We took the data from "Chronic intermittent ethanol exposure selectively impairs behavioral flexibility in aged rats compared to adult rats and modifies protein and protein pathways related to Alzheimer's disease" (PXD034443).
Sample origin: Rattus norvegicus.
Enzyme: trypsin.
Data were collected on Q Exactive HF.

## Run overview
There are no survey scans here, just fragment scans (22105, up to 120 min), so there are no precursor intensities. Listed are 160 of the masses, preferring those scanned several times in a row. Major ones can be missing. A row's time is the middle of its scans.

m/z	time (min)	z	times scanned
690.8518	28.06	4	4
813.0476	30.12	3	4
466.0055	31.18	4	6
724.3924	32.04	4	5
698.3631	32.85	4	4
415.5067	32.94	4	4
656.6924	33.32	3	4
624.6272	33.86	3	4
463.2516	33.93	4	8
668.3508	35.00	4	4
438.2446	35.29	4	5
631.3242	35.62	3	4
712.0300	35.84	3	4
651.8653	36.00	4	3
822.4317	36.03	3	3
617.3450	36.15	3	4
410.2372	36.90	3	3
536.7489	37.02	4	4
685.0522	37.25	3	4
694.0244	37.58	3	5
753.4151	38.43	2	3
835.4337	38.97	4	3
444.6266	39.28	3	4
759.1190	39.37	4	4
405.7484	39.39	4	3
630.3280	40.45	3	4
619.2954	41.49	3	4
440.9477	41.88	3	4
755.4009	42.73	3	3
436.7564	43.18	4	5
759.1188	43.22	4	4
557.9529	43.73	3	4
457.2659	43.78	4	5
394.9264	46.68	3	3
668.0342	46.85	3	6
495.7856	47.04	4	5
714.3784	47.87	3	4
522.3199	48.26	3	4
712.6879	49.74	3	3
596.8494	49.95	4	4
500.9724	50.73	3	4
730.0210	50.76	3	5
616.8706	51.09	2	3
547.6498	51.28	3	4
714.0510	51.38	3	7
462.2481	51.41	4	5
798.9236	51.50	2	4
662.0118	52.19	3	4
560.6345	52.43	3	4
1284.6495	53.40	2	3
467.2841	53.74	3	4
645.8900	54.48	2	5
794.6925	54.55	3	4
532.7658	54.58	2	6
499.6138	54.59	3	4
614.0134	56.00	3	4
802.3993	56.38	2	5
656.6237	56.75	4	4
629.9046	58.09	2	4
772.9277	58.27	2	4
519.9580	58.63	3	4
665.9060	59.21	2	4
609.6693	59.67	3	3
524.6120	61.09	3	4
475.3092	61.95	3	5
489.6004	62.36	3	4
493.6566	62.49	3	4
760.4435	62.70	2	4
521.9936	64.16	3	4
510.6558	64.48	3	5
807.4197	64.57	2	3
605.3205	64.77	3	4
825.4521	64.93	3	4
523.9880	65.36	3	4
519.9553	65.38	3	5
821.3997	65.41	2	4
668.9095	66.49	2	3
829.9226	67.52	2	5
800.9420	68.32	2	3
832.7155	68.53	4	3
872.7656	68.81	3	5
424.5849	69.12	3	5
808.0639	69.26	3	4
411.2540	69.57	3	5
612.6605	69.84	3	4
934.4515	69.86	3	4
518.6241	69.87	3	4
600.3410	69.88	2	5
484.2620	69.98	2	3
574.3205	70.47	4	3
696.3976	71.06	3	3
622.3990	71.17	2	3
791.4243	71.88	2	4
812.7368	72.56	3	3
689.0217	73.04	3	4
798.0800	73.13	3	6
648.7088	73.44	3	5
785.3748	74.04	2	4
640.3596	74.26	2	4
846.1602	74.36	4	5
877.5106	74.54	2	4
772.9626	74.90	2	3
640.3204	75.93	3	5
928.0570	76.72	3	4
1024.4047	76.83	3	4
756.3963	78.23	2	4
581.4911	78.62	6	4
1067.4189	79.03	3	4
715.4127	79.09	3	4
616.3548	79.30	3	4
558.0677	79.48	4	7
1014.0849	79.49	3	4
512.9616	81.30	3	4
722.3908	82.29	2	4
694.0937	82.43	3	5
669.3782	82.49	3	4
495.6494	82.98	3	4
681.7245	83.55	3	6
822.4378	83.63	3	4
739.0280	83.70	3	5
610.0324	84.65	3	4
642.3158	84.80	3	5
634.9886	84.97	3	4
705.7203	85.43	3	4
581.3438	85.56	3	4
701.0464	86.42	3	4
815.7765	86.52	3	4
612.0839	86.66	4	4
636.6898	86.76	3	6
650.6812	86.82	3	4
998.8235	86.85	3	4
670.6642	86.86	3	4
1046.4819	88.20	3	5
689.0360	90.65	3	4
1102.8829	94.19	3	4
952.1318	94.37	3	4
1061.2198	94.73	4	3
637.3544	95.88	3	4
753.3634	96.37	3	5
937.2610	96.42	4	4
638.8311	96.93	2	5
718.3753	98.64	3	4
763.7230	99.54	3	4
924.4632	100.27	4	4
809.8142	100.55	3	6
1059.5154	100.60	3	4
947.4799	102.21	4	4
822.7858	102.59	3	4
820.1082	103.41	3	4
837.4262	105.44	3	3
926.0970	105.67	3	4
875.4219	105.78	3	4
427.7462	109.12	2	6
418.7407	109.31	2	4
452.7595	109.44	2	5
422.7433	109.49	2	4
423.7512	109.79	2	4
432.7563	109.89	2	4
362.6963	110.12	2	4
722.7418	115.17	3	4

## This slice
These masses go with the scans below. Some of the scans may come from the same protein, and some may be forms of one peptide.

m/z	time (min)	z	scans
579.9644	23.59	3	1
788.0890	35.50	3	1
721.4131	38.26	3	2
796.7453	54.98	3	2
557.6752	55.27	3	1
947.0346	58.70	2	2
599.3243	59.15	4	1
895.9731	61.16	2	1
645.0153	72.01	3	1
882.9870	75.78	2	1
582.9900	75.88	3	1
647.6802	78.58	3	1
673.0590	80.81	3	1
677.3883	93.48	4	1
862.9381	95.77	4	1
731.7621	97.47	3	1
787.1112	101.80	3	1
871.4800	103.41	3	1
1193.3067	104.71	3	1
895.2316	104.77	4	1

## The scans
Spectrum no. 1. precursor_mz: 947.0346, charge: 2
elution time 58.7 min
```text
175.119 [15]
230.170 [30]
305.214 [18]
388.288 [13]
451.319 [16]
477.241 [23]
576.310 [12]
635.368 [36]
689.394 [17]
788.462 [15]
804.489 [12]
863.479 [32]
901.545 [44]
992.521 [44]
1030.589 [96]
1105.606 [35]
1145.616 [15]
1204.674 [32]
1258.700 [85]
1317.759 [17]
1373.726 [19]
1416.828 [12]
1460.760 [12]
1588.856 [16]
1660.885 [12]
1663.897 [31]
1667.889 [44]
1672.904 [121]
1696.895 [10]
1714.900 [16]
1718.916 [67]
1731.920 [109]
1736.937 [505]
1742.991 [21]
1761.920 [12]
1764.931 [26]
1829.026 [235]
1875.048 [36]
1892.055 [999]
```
Best candidate: K[TMTpro]SDIDEIVLVGGSTR - likely, 70% or [TMTpro]-KSDIDEIVLVGGSTR - long shot, 30%
Peak assignments for the leading candidate:
175.119 → y1+
305.214 → tag ion
477.241 → y5+
576.310 → y6+
635.368 → b3+
689.394 → y7+
788.462 → y8+
863.479 → b5+
901.545 → y9+
992.521 → b6+
1030.589 → y10+
1105.606 → b7+
1145.616 → y11+
1204.674 → b8+
1258.700 → y12+
1317.759 → b9+
1373.726 → y13+
1416.828 → b10+
1460.760 → y14+

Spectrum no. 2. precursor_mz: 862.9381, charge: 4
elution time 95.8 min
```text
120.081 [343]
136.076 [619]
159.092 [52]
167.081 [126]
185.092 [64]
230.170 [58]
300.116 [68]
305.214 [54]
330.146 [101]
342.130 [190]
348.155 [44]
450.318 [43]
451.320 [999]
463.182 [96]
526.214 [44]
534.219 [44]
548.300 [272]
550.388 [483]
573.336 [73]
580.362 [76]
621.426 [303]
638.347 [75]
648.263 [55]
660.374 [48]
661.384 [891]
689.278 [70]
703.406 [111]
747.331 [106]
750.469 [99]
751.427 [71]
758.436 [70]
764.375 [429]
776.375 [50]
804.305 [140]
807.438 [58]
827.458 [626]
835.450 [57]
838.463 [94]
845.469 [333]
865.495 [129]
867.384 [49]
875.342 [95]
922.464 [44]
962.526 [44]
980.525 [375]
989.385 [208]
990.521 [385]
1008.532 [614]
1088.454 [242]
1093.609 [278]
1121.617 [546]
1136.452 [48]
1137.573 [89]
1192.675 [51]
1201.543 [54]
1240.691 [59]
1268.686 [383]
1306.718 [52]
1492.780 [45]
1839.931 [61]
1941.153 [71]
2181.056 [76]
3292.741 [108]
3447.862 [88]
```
Best candidate: [TMTpro]-QDLPSYLFPEDPSYDANVIDDEAVK[TMTpro] - near certain, 99%
Peak assignments:
120.081 → imm F
136.076 → imm Y
167.081 → int. PS-H2O
185.092 → int. PS
300.116 → int. DPS
305.214 → tag ion
330.146 → int. PSY-H2O
342.130 → int. PED
348.155 → int. PSY
451.320 → y1+
463.182 → int. DPSY
526.214 → int. PEDPS
534.219 → int. PSYDA
548.300 → b2+
550.388 → y2+
621.426 → y3+
648.263 → int. PSYDAN
661.384 → b3+
689.278 → int. PEDPSY
750.469 → y4+
758.436 → b4+
827.458 → b5-H2O+
845.469 → b5+
865.495 → y5+
980.525 → y6+
990.521 → b6-H2O+
1008.532 → b6+
1093.609 → y7+
1121.617 → b7+
1192.675 → y8+
1240.691 → a8+
1268.686 → b8+
1306.718 → y9+
1492.780 → y11+
1839.931 → y14+
2181.056 → y17+

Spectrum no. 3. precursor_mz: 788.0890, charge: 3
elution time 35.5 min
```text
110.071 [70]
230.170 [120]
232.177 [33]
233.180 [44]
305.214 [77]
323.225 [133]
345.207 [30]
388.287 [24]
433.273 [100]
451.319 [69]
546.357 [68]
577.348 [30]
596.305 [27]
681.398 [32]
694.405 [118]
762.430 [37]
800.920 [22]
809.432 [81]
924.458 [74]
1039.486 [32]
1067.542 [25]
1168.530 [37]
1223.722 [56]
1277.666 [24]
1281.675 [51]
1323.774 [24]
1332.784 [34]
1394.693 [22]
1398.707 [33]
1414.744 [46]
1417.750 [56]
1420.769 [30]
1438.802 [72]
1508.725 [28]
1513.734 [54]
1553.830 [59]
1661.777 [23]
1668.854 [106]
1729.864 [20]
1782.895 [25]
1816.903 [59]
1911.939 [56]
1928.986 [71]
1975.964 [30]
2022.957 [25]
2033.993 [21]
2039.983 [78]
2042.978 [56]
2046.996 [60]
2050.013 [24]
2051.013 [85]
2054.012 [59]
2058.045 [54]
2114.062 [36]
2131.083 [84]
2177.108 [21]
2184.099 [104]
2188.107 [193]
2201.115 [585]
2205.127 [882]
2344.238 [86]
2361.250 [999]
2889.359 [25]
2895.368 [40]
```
Best candidate: [TMTpro]-QISEK[TMTpro]EDDDNEK[TMTpro] - near certain, 99%
Peak assignments:
305.214 → tag ion
433.273 → b1+
451.319 → y1+
546.357 → b2+
694.405 → y3+
762.430 → b4+
800.920 → y8++
809.432 → y4+
924.458 → y5+
1039.486 → y6+
1168.530 → y7+
1323.774 → b6+
1438.802 → b7+
1553.830 → b8+
1668.854 → b9+
1729.864 → y9+
1782.895 → b10+
1816.903 → y10+
1911.939 → b11+

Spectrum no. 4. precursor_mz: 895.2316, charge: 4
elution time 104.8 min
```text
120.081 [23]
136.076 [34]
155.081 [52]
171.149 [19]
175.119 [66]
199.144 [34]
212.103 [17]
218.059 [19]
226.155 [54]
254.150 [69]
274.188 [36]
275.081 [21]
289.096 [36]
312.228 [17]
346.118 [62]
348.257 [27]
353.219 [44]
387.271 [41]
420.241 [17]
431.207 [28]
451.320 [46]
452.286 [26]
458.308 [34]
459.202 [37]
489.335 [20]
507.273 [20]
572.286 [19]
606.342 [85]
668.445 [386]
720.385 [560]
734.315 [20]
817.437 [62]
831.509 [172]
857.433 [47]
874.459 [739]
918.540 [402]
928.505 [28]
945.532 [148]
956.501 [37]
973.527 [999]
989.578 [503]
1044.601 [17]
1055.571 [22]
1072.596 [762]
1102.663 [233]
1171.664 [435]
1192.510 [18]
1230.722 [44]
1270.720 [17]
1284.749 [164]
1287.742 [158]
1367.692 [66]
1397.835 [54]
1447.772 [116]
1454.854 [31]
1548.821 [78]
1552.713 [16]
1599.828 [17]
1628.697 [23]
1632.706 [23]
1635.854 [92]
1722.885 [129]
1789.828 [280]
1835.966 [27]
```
Best candidate: [TMTpro]-DSVNPGVVVLLGC[Carbamidomethyl]GALSSTC[Carbamidomethyl]GQLASYPLALVR - near certain, 99%
Peak assignments:
136.076 → imm Y
155.081 → int. PG
171.149 → int. VV-CO
175.119 → y1+
199.144 → int. VV
212.103 → int. NP
218.059 → int. GC[Carbamidomethyl]
254.150 → int. PGV
274.188 → y2+
275.081 → int. GC[Carbamidomethyl]G
289.096 → int. C[Carbamidomethyl]GA
312.228 → int. VVL
346.118 → int. C[Carbamidomethyl]GQ
353.219 → int. PGVV
387.271 → y3+
420.241 → b1+
452.286 → int. PGVVV
458.308 → y4+
459.202 → int. C[Carbamidomethyl]GQL
507.273 → b2+
606.342 → b3+
668.445 → y6+
720.385 → b4+
817.437 → b5+
831.509 → y7+
857.433 → b6-NH3+
874.459 → b6+
918.540 → y8+
945.532 → a7+
956.501 → b7-NH3+
973.527 → b7+
989.578 → y9+
1044.601 → a8+
1055.571 → b8-NH3+
1072.596 → b8+
1102.663 → y10+
1171.664 → b9+
1230.722 → y11+
1270.720 → y12-NH3+
1284.749 → b10+
1287.742 → y12+
1397.835 → b11+
1447.772 → y13+
1454.854 → b12+
1548.821 → y14+
1635.854 → y15+
1722.885 → y16+
1835.966 → y17+

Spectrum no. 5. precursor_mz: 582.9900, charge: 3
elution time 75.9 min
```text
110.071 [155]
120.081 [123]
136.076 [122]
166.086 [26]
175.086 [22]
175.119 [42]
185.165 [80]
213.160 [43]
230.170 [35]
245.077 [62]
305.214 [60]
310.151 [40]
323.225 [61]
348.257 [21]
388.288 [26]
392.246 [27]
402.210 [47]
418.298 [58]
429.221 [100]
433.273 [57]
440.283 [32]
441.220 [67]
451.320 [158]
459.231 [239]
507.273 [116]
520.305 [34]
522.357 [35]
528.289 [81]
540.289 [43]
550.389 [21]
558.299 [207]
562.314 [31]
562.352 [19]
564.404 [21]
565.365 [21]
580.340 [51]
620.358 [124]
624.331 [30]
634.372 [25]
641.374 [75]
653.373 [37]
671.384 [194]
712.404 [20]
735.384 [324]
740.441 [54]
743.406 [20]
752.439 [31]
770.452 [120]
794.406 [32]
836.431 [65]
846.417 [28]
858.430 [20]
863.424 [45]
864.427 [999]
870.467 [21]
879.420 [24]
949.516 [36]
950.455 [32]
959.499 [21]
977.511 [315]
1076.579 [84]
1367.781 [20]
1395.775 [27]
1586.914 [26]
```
Best candidate: [TMTpro]-SDIDEIVLVGGST[Dehydrated]R - toss-up, 50% or [TMTpro]-SDIDEIVLVGGS[Dehydrated]TR - long shot, 35%
Peak assignments for the leading candidate:
175.119 → y1+
185.165 → int. IV-CO
213.160 → int. IV
245.077 → int. DE
305.214 → tag ion
392.246 → b1+
402.210 → y4+
441.220 → y5-H2O+
459.231 → y5+
507.273 → b2+
540.289 → y6-H2O+
558.299 → y6+
620.358 → b3+
653.373 → y7-H2O+
671.384 → y7+
735.384 → b4+
752.439 → y8-H2O+
770.452 → y8+
836.431 → a5+
846.417 → b5-H2O+
864.427 → b5+
949.516 → a6+
959.499 → b6-H2O+
977.511 → b6+
1076.579 → b7+

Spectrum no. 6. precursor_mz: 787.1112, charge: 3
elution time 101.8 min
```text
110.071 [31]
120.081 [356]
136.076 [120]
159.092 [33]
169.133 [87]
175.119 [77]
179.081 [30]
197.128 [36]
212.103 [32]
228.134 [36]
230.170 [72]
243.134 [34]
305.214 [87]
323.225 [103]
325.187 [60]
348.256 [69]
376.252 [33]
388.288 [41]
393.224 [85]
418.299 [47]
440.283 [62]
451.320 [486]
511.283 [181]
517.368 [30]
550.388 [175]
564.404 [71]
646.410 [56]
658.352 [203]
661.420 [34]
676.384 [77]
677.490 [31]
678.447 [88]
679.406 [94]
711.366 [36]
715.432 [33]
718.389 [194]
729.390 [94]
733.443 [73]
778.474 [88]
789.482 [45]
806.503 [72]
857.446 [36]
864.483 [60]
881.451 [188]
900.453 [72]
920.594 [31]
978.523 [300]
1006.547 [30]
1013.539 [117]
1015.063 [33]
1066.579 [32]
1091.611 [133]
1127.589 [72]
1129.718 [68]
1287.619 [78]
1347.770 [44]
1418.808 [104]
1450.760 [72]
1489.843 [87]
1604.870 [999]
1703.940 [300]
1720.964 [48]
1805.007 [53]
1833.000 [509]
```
Best candidate: [TMTpro]-LVESMNIFETIVNNK[TMTpro] - near certain, 99%
Peak assignments:
120.081 → imm F
305.214 → tag ion
418.299 → b1+
451.320 → y1+
517.368 → b2+
646.410 → b3+
679.406 → y3+
715.432 → b4-H2O+
733.443 → b4+
778.474 → y4+
864.483 → b5+
978.523 → b6+
1091.611 → b7+
1450.760 → b10-H2O+

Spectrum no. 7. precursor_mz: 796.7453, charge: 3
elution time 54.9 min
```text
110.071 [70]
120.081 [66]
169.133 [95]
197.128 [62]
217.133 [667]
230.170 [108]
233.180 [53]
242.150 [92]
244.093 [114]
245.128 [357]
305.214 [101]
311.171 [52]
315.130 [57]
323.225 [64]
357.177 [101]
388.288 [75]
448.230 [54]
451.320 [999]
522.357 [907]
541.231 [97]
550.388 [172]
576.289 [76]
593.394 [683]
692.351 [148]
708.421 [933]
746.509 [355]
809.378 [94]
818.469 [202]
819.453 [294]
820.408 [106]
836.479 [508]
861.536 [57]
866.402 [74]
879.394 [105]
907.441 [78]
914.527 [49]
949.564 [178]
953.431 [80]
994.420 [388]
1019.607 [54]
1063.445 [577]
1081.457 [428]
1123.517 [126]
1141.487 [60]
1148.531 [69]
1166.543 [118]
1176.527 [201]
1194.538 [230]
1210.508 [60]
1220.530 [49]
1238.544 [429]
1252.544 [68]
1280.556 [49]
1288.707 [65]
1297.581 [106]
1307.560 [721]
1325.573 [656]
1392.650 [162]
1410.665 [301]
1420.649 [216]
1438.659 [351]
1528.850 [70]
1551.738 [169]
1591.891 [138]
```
Best candidate: [TMTpro]-MSNGDGSESTVSADPVVK[TMTpro] - very likely, 90%
Peak assignments:
305.214 → tag ion
451.320 → y1+
550.388 → y2+
746.509 → y4+
809.378 → b5+
861.536 → y5+
866.402 → b6+
953.431 → b7+
1019.607 → y7+
1252.544 → b10-H2O+

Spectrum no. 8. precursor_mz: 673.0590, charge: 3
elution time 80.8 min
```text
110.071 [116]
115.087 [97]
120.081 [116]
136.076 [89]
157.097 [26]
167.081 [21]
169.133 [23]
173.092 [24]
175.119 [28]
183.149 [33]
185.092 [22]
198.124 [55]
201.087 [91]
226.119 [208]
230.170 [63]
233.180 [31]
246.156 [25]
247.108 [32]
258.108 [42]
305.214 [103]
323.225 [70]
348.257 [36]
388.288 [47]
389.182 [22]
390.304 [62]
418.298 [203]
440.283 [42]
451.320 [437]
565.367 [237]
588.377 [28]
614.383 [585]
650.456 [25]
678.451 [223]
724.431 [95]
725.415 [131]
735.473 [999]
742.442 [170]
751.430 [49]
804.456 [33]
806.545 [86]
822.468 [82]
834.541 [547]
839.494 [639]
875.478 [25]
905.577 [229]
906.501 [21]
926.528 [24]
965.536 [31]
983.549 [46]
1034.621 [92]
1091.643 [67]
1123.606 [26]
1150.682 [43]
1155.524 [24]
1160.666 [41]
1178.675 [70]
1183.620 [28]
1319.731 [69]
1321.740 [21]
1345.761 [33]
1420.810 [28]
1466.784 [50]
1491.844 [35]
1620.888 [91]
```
Best candidate: [TMTpro]-IFLGVAEGSPQYK[TMTpro] - near certain, 99%
Peak assignments:
120.081 → imm F
136.076 → imm Y
157.097 → int. GV
167.081 → int. SP-H2O
173.092 → int. AE-CO
185.092 → int. SP
198.124 → int. PQ-CO
201.087 → int. AE
226.119 → int. PQ
258.108 → int. AEG
305.214 → tag ion
389.182 → int. PQY
390.304 → a1+
418.298 → b1+
451.320 → y1+
565.367 → b2+
614.383 → y2+
650.456 → a3+
678.451 → b3+
724.431 → y3-H2O+
725.415 → y3-NH3+
735.473 → b4+
742.442 → y3+
806.545 → a5+
822.468 → y4-NH3+
834.541 → b5+
839.494 → y4+
905.577 → b6+
926.528 → y5+
965.536 → y6-H2O+
983.549 → y6+
1034.621 → b7+
1091.643 → b8+
1150.682 → a9+
1160.666 → b9-H2O+
1178.675 → b9+
1183.620 → y8+

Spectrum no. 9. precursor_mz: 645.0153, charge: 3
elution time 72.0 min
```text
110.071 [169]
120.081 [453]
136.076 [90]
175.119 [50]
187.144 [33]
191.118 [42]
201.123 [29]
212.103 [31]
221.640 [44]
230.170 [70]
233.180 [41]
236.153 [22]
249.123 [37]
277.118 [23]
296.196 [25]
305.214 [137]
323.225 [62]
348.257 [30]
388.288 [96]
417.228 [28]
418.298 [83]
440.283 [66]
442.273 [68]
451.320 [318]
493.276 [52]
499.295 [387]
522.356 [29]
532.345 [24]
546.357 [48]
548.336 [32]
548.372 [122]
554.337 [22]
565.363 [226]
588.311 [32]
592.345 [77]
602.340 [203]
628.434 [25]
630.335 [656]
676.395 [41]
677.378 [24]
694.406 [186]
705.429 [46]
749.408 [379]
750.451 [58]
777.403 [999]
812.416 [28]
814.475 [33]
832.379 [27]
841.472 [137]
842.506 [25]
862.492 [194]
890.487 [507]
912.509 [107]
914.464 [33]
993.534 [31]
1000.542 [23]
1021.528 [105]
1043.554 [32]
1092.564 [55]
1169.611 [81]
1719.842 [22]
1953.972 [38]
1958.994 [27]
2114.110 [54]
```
Best candidate: [TMTpro]-HGMFLMAFENK[TMTpro] - near certain, 99%
Peak assignments:
110.071 → imm H
120.081 → imm F
221.640 → b1++
249.123 → int. FE-CO
277.118 → int. FE
305.214 → tag ion
442.273 → b1+
451.320 → y1+
499.295 → b2+
548.336 → y2-NH3+
565.363 → y2+
602.340 → a3+
630.335 → b3+
676.395 → y3-H2O+
677.378 → y3-NH3+
694.406 → y3+
749.408 → a4+
777.403 → b4+
841.472 → y4+
862.492 → a5+
890.487 → b5+
912.509 → y5+
993.534 → a6+
1021.528 → b6+
1043.554 → y6+
1092.564 → b7+

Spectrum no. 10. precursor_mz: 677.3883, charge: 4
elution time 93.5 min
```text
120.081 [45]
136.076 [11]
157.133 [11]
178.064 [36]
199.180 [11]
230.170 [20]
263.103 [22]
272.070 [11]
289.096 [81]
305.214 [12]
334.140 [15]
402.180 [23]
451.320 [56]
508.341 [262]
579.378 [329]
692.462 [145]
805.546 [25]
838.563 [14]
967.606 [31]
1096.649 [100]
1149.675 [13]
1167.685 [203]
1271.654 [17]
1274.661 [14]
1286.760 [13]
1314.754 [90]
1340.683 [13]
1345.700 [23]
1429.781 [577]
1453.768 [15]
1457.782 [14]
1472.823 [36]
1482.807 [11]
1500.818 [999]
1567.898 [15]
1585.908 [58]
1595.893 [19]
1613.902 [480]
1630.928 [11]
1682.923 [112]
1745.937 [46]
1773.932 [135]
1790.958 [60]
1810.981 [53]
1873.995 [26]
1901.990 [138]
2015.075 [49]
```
Best candidate: [TMTpro]-TK[TMTpro]EEAFDAIC[Carbamidomethyl]QLIAGK[TMTpro] - near certain, 99%
Peak assignments:
120.081 → imm F
263.103 → int. FD
289.096 → int. C[Carbamidomethyl]Q
305.214 → tag ion
334.140 → int. AFD
402.180 → int. IC[Carbamidomethyl]Q
451.320 → y1+
508.341 → y2+
579.378 → y3+
692.462 → y4+
805.546 → y5+
838.563 → b2+
967.606 → b3+
1096.649 → b4+
1149.675 → b5-H2O+
1167.685 → b5+
1286.760 → a6+
1314.754 → b6+
1429.781 → b7+
1472.823 → a8+
1482.807 → b8-H2O+
1500.818 → b8+
1585.908 → a9+
1595.893 → b9-H2O+
1613.902 → b9+
1745.937 → a10+
1773.932 → b10+
1873.995 → a11+
1901.990 → b11+
2015.075 → b12+

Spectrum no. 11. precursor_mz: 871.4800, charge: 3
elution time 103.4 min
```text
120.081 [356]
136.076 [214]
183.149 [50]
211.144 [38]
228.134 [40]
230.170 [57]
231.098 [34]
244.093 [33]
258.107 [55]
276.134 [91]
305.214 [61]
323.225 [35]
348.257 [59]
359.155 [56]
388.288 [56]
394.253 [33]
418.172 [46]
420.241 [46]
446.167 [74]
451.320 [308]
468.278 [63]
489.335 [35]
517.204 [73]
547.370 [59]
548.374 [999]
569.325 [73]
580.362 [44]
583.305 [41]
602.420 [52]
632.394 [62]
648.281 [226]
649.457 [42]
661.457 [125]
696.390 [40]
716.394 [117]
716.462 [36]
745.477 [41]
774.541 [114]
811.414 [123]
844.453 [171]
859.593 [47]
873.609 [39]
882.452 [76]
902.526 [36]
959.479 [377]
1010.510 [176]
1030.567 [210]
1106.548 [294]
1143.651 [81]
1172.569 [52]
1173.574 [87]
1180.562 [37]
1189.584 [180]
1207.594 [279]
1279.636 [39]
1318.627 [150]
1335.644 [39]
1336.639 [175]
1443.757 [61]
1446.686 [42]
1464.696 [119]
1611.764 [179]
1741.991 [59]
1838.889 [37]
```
Best candidate: [TMTpro]-YTFQDFTEQFQVLLPK[TMTpro] - near certain, 99%
Peak assignments:
120.081 → imm F
136.076 → imm Y
183.149 → int. LP-CO
211.144 → int. LP
228.134 → int. QV
231.098 → int. TE
244.093 → int. QD
258.107 → int. EQ
276.134 → int. FQ
305.214 → tag ion
359.155 → int. TEQ
451.320 → y1+
468.278 → b1+
548.374 → y2+
569.325 → b2+
661.457 → y3+
716.394 → b3+
774.541 → y4+
844.453 → b4+
873.609 → y5+
959.479 → b5+
1106.548 → b6+
1189.584 → b7-H2O+
1207.594 → b7+
1318.627 → b8-H2O+
1336.639 → b8+
1446.686 → b9-H2O+
1464.696 → b9+
1611.764 → b10+
1838.889 → b12+

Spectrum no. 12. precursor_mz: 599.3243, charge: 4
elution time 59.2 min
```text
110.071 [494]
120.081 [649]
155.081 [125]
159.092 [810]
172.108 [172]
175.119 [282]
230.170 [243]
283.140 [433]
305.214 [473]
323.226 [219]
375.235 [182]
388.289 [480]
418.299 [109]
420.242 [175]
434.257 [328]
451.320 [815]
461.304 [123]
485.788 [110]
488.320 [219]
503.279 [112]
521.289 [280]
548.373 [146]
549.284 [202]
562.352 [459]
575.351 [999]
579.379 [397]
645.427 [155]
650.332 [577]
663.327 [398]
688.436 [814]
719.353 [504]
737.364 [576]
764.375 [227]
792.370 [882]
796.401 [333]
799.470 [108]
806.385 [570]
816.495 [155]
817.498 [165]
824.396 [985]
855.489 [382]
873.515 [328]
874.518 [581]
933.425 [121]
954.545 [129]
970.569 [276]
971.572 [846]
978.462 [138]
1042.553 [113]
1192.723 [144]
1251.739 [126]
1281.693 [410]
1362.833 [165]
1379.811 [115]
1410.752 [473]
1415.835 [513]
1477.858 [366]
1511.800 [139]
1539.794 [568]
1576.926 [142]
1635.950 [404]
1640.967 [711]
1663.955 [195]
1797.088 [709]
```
Best candidate: [TMTpro]-DENEWK[TMTpro]EFEQK[TMTpro] - near certain, 99%
Peak assignments:
120.081 → imm F
159.092 → imm W
305.214 → tag ion
420.242 → b1+
451.320 → y1+
521.289 → a2+
549.284 → b2+
562.352 → y2-NH3+
579.379 → y2+
663.327 → b3+
764.375 → a4+
792.370 → b4+
855.489 → y4+
1410.752 → b6+
1511.800 → a7+
1539.794 → b7+

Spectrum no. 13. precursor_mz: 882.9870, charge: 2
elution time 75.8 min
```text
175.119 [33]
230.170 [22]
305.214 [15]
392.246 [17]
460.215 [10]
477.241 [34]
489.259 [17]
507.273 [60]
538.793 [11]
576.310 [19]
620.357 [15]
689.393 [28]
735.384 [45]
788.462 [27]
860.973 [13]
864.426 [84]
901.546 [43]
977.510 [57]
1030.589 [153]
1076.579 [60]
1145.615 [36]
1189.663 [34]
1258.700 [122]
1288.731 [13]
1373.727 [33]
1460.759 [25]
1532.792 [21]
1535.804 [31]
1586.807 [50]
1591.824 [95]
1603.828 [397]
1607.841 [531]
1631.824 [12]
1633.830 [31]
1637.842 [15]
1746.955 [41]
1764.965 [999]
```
Best candidate: [TMTpro]-SDIDEIVLVGGSTR - near certain, 99%
Peak assignments:
175.119 → y1+
305.214 → tag ion
392.246 → b1+
460.215 → y5-NH3+
477.241 → y5+
489.259 → b2-H2O+
507.273 → b2+
576.310 → y6+
620.357 → b3+
689.393 → y7+
735.384 → b4+
788.462 → y8+
864.426 → b5+
901.546 → y9+
977.510 → b6+
1030.589 → y10+
1076.579 → b7+
1145.615 → y11+
1189.663 → b8+
1258.700 → y12+
1288.731 → b9+
1373.727 → y13+
1764.965 → precursor+

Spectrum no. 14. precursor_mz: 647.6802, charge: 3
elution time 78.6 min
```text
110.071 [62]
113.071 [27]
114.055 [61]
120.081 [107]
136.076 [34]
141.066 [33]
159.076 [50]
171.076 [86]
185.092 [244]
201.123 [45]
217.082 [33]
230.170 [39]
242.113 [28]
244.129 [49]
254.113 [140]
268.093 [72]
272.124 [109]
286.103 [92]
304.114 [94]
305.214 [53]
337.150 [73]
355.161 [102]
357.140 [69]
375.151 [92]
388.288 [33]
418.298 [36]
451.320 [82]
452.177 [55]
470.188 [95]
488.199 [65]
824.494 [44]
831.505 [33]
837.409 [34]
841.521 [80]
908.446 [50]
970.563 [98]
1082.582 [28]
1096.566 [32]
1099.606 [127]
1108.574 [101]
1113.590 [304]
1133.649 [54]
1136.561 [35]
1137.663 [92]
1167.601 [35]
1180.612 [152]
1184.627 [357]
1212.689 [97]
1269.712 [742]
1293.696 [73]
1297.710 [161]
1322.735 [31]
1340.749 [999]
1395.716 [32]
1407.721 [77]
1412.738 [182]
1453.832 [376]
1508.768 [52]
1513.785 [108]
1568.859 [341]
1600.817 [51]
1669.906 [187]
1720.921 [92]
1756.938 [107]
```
Best candidate: [Acetyl]-AASTDIAGLEESFRK[TMTpro] - near certain, 99%
Peak assignments:
114.055 → b1+
120.081 → imm F
141.066 → int. AS-H2O
159.076 → int. AS
185.092 → b2+
217.082 → int. TD
244.129 → a3+
254.113 → b3-H2O+
272.124 → b3+
286.103 → int. STD-H2O
304.114 → int. STD
305.214 → tag ion
355.161 → b4-H2O+
375.151 → int. ASTD
451.320 → y1+
470.188 → b5-H2O+
488.199 → b5+
824.494 → y4-NH3+
841.521 → y4+
970.563 → y5+
1082.582 → y6-NH3+
1099.606 → y6+
1212.689 → y7+
1269.712 → y8+
1322.735 → y9-H2O+
1340.749 → y9+
1453.832 → y10+
1568.859 → y11+
1669.906 → y12+
1756.938 → y13+

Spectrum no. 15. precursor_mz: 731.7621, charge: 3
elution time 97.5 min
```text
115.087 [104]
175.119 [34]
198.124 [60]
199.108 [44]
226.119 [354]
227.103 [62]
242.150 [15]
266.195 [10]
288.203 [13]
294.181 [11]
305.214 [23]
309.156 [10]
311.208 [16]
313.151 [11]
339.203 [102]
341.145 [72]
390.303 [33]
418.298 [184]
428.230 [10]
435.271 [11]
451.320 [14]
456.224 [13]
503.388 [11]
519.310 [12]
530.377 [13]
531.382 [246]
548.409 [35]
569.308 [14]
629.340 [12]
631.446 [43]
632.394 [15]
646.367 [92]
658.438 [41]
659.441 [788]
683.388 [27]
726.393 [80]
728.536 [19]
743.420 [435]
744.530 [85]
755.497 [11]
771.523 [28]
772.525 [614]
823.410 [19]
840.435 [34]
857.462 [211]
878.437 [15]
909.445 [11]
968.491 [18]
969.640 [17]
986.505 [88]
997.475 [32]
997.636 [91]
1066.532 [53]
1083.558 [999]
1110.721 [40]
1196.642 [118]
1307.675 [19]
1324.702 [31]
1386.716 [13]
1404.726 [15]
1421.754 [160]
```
Best candidate: [TMTpro]-LIQIPQLPENPPNFLR - near certain, 99%
Peak assignments:
175.119 → y1+
198.124 → int. PQ-CO
199.108 → int. PE-CO
226.119 → int. PQ
227.103 → int. PE
242.150 → int. IQ
288.203 → y2+
305.214 → tag ion
309.156 → int. NPP
339.203 → int. QIP
341.145 → int. PEN
390.303 → a1+
418.298 → b1+
435.271 → y3+
456.224 → int. PPNF
503.388 → a2+
531.382 → b2+
569.308 → int. PPNFL
629.340 → y5-NH3+
631.446 → a3+
646.367 → y5+
659.441 → b3+
726.393 → y6-NH3+
743.420 → y6+
744.530 → a4+
755.497 → b4-NH3+
772.525 → b4+
840.435 → y7-NH3+
857.462 → y7+
968.491 → y8-H2O+
969.640 → a6+
986.505 → y8+
997.636 → b6+
1066.532 → y9-NH3+
1083.558 → y9+
1110.721 → b7+
1196.642 → y10+
1307.675 → y11-NH3+
1324.702 → y11+
1404.726 → y12-NH3+
1421.754 → y12+

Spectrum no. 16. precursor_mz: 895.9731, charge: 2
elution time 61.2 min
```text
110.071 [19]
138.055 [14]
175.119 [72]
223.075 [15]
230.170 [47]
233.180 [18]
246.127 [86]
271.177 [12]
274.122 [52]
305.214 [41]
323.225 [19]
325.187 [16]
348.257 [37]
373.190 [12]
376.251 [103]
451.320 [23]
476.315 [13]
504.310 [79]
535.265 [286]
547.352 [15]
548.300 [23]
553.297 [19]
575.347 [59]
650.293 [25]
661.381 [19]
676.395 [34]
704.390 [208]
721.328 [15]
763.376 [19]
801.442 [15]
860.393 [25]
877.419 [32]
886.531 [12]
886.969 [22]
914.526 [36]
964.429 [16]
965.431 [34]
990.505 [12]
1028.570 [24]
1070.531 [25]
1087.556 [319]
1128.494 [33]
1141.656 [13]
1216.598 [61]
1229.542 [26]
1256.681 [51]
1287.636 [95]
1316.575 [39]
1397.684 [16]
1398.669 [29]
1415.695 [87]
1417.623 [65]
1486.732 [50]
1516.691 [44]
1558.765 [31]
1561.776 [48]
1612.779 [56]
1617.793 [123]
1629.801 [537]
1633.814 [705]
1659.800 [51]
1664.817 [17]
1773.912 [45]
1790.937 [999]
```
Best candidate: [TMTpro]-AQAEPINLDSC[Carbamidomethyl]LR - near certain, 99%
Peak assignments:
175.119 → y1+
271.177 → y2-NH3+
305.214 → tag ion
325.187 → int. PIN
348.257 → a1+
373.190 → y6-H2O++
376.251 → b1+
476.315 → a2+
504.310 → b2+
535.265 → y4+
547.352 → a3+
553.297 → int. PINLD
575.347 → b3+
650.293 → y5+
676.395 → a4+
704.390 → b4+
763.376 → y6+
801.442 → b5+
860.393 → y7-NH3+
877.419 → y7+
886.531 → a6+
886.969 → precursor-H2O++
914.526 → b6+
990.505 → y8+
1028.570 → b7+
1070.531 → y9-NH3+
1087.556 → y9+
1141.656 → b8+
1216.598 → y10+
1256.681 → b9+
1287.636 → y11+
1397.684 → y12-H2O+
1398.669 → y12-NH3+
1415.695 → y12+
1790.937 → precursor+

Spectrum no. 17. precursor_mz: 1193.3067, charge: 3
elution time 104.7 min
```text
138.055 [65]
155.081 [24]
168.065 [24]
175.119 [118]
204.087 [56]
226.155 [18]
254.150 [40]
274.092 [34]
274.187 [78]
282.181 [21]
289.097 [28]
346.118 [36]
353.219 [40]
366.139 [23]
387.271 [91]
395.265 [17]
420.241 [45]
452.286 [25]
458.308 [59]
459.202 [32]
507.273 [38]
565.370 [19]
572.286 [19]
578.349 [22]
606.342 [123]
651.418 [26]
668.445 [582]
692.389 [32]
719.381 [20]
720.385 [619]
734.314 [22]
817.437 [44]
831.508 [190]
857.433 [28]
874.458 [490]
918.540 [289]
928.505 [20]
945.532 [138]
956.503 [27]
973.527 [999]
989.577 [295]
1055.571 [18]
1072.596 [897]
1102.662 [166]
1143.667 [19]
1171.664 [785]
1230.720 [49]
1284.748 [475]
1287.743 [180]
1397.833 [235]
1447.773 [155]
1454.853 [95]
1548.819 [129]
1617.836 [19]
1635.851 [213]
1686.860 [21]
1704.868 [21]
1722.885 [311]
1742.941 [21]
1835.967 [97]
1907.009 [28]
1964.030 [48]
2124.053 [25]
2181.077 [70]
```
Same neutral mass as scan 4, at another charge and at about the same time. Shared peaks include that scan's y10+, y11+, y12+, y13+, y14+, y15+, y16+ and y17+.
Best candidate: [TMTpro]-DSVNPGVVVLLGC[Carbamidomethyl]GALSSTC[Carbamidomethyl]GQLASYPLALVR - near certain, 99%
Peak assignments:
155.081 → int. PG
175.119 → y1+
254.150 → int. PGV
274.187 → y2+
282.181 → int. PLA
289.097 → int. C[Carbamidomethyl]GA
346.118 → int. C[Carbamidomethyl]GQ
353.219 → int. PGVV
387.271 → y3+
395.265 → int. PLAL
420.241 → b1+
452.286 → int. PGVVV
458.308 → y4+
459.202 → int. C[Carbamidomethyl]GQL
507.273 → b2+
565.370 → int. PGVVVL
578.349 → a3+
606.342 → b3+
651.418 → y6-NH3+
668.445 → y6+
692.389 → a4+
720.385 → b4+
817.437 → b5+
831.508 → y7+
857.433 → b6-NH3+
874.458 → b6+
918.540 → y8+
945.532 → a7+
956.503 → b7-NH3+
973.527 → b7+
989.577 → y9+
1055.571 → b8-NH3+
1072.596 → b8+
1102.662 → y10+
1143.667 → a9+
1171.664 → b9+
1230.720 → y11+
1284.748 → b10+
1287.743 → y12+
1397.833 → b11+
1447.773 → y13+
1454.853 → b12+
1548.819 → y14+
1617.836 → y15-H2O+
1635.851 → y15+
1704.868 → y16-H2O+
1722.885 → y16+
1742.941 → b15+
1835.967 → y17+
1907.009 → y18+
1964.030 → y19+
2124.053 → y20+
2181.077 → y21+

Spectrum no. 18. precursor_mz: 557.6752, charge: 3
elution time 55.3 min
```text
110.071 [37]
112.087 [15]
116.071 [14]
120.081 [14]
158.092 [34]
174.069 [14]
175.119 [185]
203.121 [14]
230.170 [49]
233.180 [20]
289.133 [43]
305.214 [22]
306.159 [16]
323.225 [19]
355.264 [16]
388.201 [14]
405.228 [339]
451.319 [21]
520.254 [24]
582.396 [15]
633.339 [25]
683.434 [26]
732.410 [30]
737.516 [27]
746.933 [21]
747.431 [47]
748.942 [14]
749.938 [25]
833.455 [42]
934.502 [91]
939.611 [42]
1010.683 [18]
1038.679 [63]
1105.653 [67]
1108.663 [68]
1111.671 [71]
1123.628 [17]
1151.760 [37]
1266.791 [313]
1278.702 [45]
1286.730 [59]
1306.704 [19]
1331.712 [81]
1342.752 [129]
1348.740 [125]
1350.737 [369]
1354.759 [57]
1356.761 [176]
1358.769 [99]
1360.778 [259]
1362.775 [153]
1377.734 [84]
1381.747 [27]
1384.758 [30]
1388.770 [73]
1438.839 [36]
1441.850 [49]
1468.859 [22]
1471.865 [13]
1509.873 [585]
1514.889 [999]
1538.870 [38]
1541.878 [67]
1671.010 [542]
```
Best candidate: [TMTpro]-K[TMTpro]TTVLDVMR - near certain, 99%
Peak assignments:
112.087 → imm R-NH3
158.092 → y1-NH3+
175.119 → y1+
289.133 → y2-NH3+
305.214 → tag ion
306.159 → y2+
388.201 → y3-NH3+
405.228 → y3+
520.254 → y4+
633.339 → y5+
683.434 → b7++
732.410 → y6+
737.516 → b1+
833.455 → y7+
934.502 → y8+
939.611 → b3+
1010.683 → a4+
1038.679 → b4+
1151.760 → b5+
1266.791 → b6+
1671.010 → precursor+

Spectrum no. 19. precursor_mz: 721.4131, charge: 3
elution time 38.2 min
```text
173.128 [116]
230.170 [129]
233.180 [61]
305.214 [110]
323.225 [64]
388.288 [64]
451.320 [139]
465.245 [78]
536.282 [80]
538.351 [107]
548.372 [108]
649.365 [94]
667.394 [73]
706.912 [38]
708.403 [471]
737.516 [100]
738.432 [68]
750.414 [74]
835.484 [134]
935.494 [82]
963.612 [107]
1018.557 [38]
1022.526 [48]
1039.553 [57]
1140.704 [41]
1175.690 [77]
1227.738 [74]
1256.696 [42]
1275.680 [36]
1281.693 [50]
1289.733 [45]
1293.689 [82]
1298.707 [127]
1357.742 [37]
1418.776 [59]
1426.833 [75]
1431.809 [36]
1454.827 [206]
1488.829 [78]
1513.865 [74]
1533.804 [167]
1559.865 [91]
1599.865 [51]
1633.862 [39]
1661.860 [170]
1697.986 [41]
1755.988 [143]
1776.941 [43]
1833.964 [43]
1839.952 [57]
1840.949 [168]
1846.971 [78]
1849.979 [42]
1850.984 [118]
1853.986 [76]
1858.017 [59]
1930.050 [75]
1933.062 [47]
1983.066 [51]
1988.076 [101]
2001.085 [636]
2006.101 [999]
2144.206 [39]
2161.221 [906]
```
Best candidate: [TMTpro]-C[Carbamidomethyl]ALTGQSK[TMTpro]PC[Carbamidomethyl]K[TMTpro] - near certain, 99%
Peak assignments:
305.214 → tag ion
451.320 → y1+
465.245 → b1+
536.282 → b2+
649.365 → b3+
706.912 → y7++
708.403 → y3+
750.414 → b4+
935.494 → b6+
1022.526 → b7+
1140.704 → y4+
1227.738 → y5+
1426.833 → a8+
1454.827 → b8+
1513.865 → y8+
1697.986 → y10+

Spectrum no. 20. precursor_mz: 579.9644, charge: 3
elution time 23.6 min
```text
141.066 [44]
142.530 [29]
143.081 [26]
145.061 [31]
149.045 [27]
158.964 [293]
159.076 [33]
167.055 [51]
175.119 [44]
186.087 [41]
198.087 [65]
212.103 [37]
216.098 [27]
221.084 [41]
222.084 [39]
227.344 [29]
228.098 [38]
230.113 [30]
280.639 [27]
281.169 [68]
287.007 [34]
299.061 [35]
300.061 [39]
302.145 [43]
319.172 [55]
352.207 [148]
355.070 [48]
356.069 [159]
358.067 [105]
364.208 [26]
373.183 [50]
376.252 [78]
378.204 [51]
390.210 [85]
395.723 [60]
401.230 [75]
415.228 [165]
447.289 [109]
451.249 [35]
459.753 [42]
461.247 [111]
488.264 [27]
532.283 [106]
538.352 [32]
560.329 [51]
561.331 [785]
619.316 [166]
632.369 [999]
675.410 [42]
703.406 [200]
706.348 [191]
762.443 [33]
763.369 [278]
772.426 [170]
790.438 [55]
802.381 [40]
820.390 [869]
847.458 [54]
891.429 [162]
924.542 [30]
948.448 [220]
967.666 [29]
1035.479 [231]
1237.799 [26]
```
Best candidate: [TMTpro]-AANAASGAGGSSAAAGSR - near certain, 99%
Peak assignments:
141.066 → int. AS-H2O
143.081 → int. AA
145.061 → int. SG
159.076 → int. AS
175.119 → y1+
186.087 → int. AN
198.087 → int. ASG-H2O
212.103 → int. AAS-H2O
216.098 → int. ASG
230.113 → int. AAS
302.145 → y3-NH3+
319.172 → y3+
373.183 → y4-NH3+
376.252 → b1+
390.210 → y4+
447.289 → b2+
461.247 → y5+
532.283 → y6+
561.331 → b3+
619.316 → y7+
632.369 → b4+
675.410 → a5+
703.406 → b5+
706.348 → y8+
762.443 → a6+
763.369 → y9+
772.426 → b6-H2O+
790.438 → b6+
802.381 → y10-H2O+
820.390 → y10+
847.458 → b7+
891.429 → y11+
948.448 → y12+
1035.479 → y13+

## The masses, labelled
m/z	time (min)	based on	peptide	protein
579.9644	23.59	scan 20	[TMTpro]-AANAASGAGGSSAAAGSR	Cdv3
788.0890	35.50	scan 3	[TMTpro]-QISEK[TMTpro]EDDDNEK[TMTpro]	Cdv3
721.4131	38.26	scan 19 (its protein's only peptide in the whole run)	[TMTpro]-C[Carbamidomethyl]ALTGQSK[TMTpro]PC[Carbamidomethyl]K[TMTpro]	Rab3ip (rests on one peptide)
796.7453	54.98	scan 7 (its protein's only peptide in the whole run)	[TMTpro]-MSNGDGSESTVSADPVVK[TMTpro]	Washc4 (rests on one peptide)
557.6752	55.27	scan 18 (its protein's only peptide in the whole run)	[TMTpro]-K[TMTpro]TTVLDVMR	Tubg1 (rests on one peptide)
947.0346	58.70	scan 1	K[TMTpro]SDIDEIVLVGGSTR (site uncertain)	Hspa5
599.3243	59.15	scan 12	[TMTpro]-DENEWK[TMTpro]EFEQK[TMTpro]	Cdv3
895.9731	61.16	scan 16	[TMTpro]-AQAEPINLDSC[Carbamidomethyl]LR	Usp32
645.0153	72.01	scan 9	[TMTpro]-HGMFLMAFENK[TMTpro]	Gna12
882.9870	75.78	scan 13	[TMTpro]-SDIDEIVLVGGSTR	Hspa5
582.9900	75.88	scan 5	[TMTpro]-SDIDEIVLVGGST[Dehydrated]R (site uncertain)	Hspa5
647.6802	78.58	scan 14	[Acetyl]-AASTDIAGLEESFRK[TMTpro]	Tppp3
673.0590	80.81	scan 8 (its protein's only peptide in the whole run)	[TMTpro]-IFLGVAEGSPQYK[TMTpro]	Ryr3 (rests on one peptide)
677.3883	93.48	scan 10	[TMTpro]-TK[TMTpro]EEAFDAIC[Carbamidomethyl]QLIAGK[TMTpro]	Tppp3
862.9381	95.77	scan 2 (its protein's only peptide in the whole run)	[TMTpro]-QDLPSYLFPEDPSYDANVIDDEAVK[TMTpro]	Prkaa2 (rests on one peptide)
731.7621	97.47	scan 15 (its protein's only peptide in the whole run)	[TMTpro]-LIQIPQLPENPPNFLR	Hip1 (rests on one peptide)
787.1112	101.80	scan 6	[TMTpro]-LVESMNIFETIVNNK[TMTpro]	Gna12
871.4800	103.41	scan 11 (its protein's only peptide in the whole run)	[TMTpro]-YTFQDFTEQFQVLLPK[TMTpro]	Myo9b (rests on one peptide)
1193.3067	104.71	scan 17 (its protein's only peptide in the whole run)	[TMTpro]-DSVNPGVVVLLGC[Carbamidomethyl]GALSSTC[Carbamidomethyl]GQLASYPLALVR	Slc25a24 (rests on one peptide)
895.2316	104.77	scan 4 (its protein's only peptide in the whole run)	[TMTpro]-DSVNPGVVVLLGC[Carbamidomethyl]GALSSTC[Carbamidomethyl]GQLASYPLALVR	Slc25a24 (rests on one peptide)

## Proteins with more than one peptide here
- Scans 1, 5 and 13: 2 peptides of Endoplasmic reticulum chaperone BiP (Hspa5, P06761). These scans cover residues 353-367 of its 654 residues.
- Scans 3, 12 and 20: 3 peptides of Protein CDV3 homolog (Cdv3, Q5XIM5). These scans cover residues 28-45, 106-116 and 129-140 of its 236 residues.
- Scans 6 and 9: 2 peptides of Guanine nucleotide-binding protein subunit alpha-12 (Gna12, Q63210). These scans cover residues 125-135 and 268-282 of its 379 residues.
- Scans 10 and 14: 2 peptides of Tubulin polymerization-promoting protein family member 3 (Tppp3, Q5PPN5). These scans cover residues 2-16 and 91-106 of its 176 residues.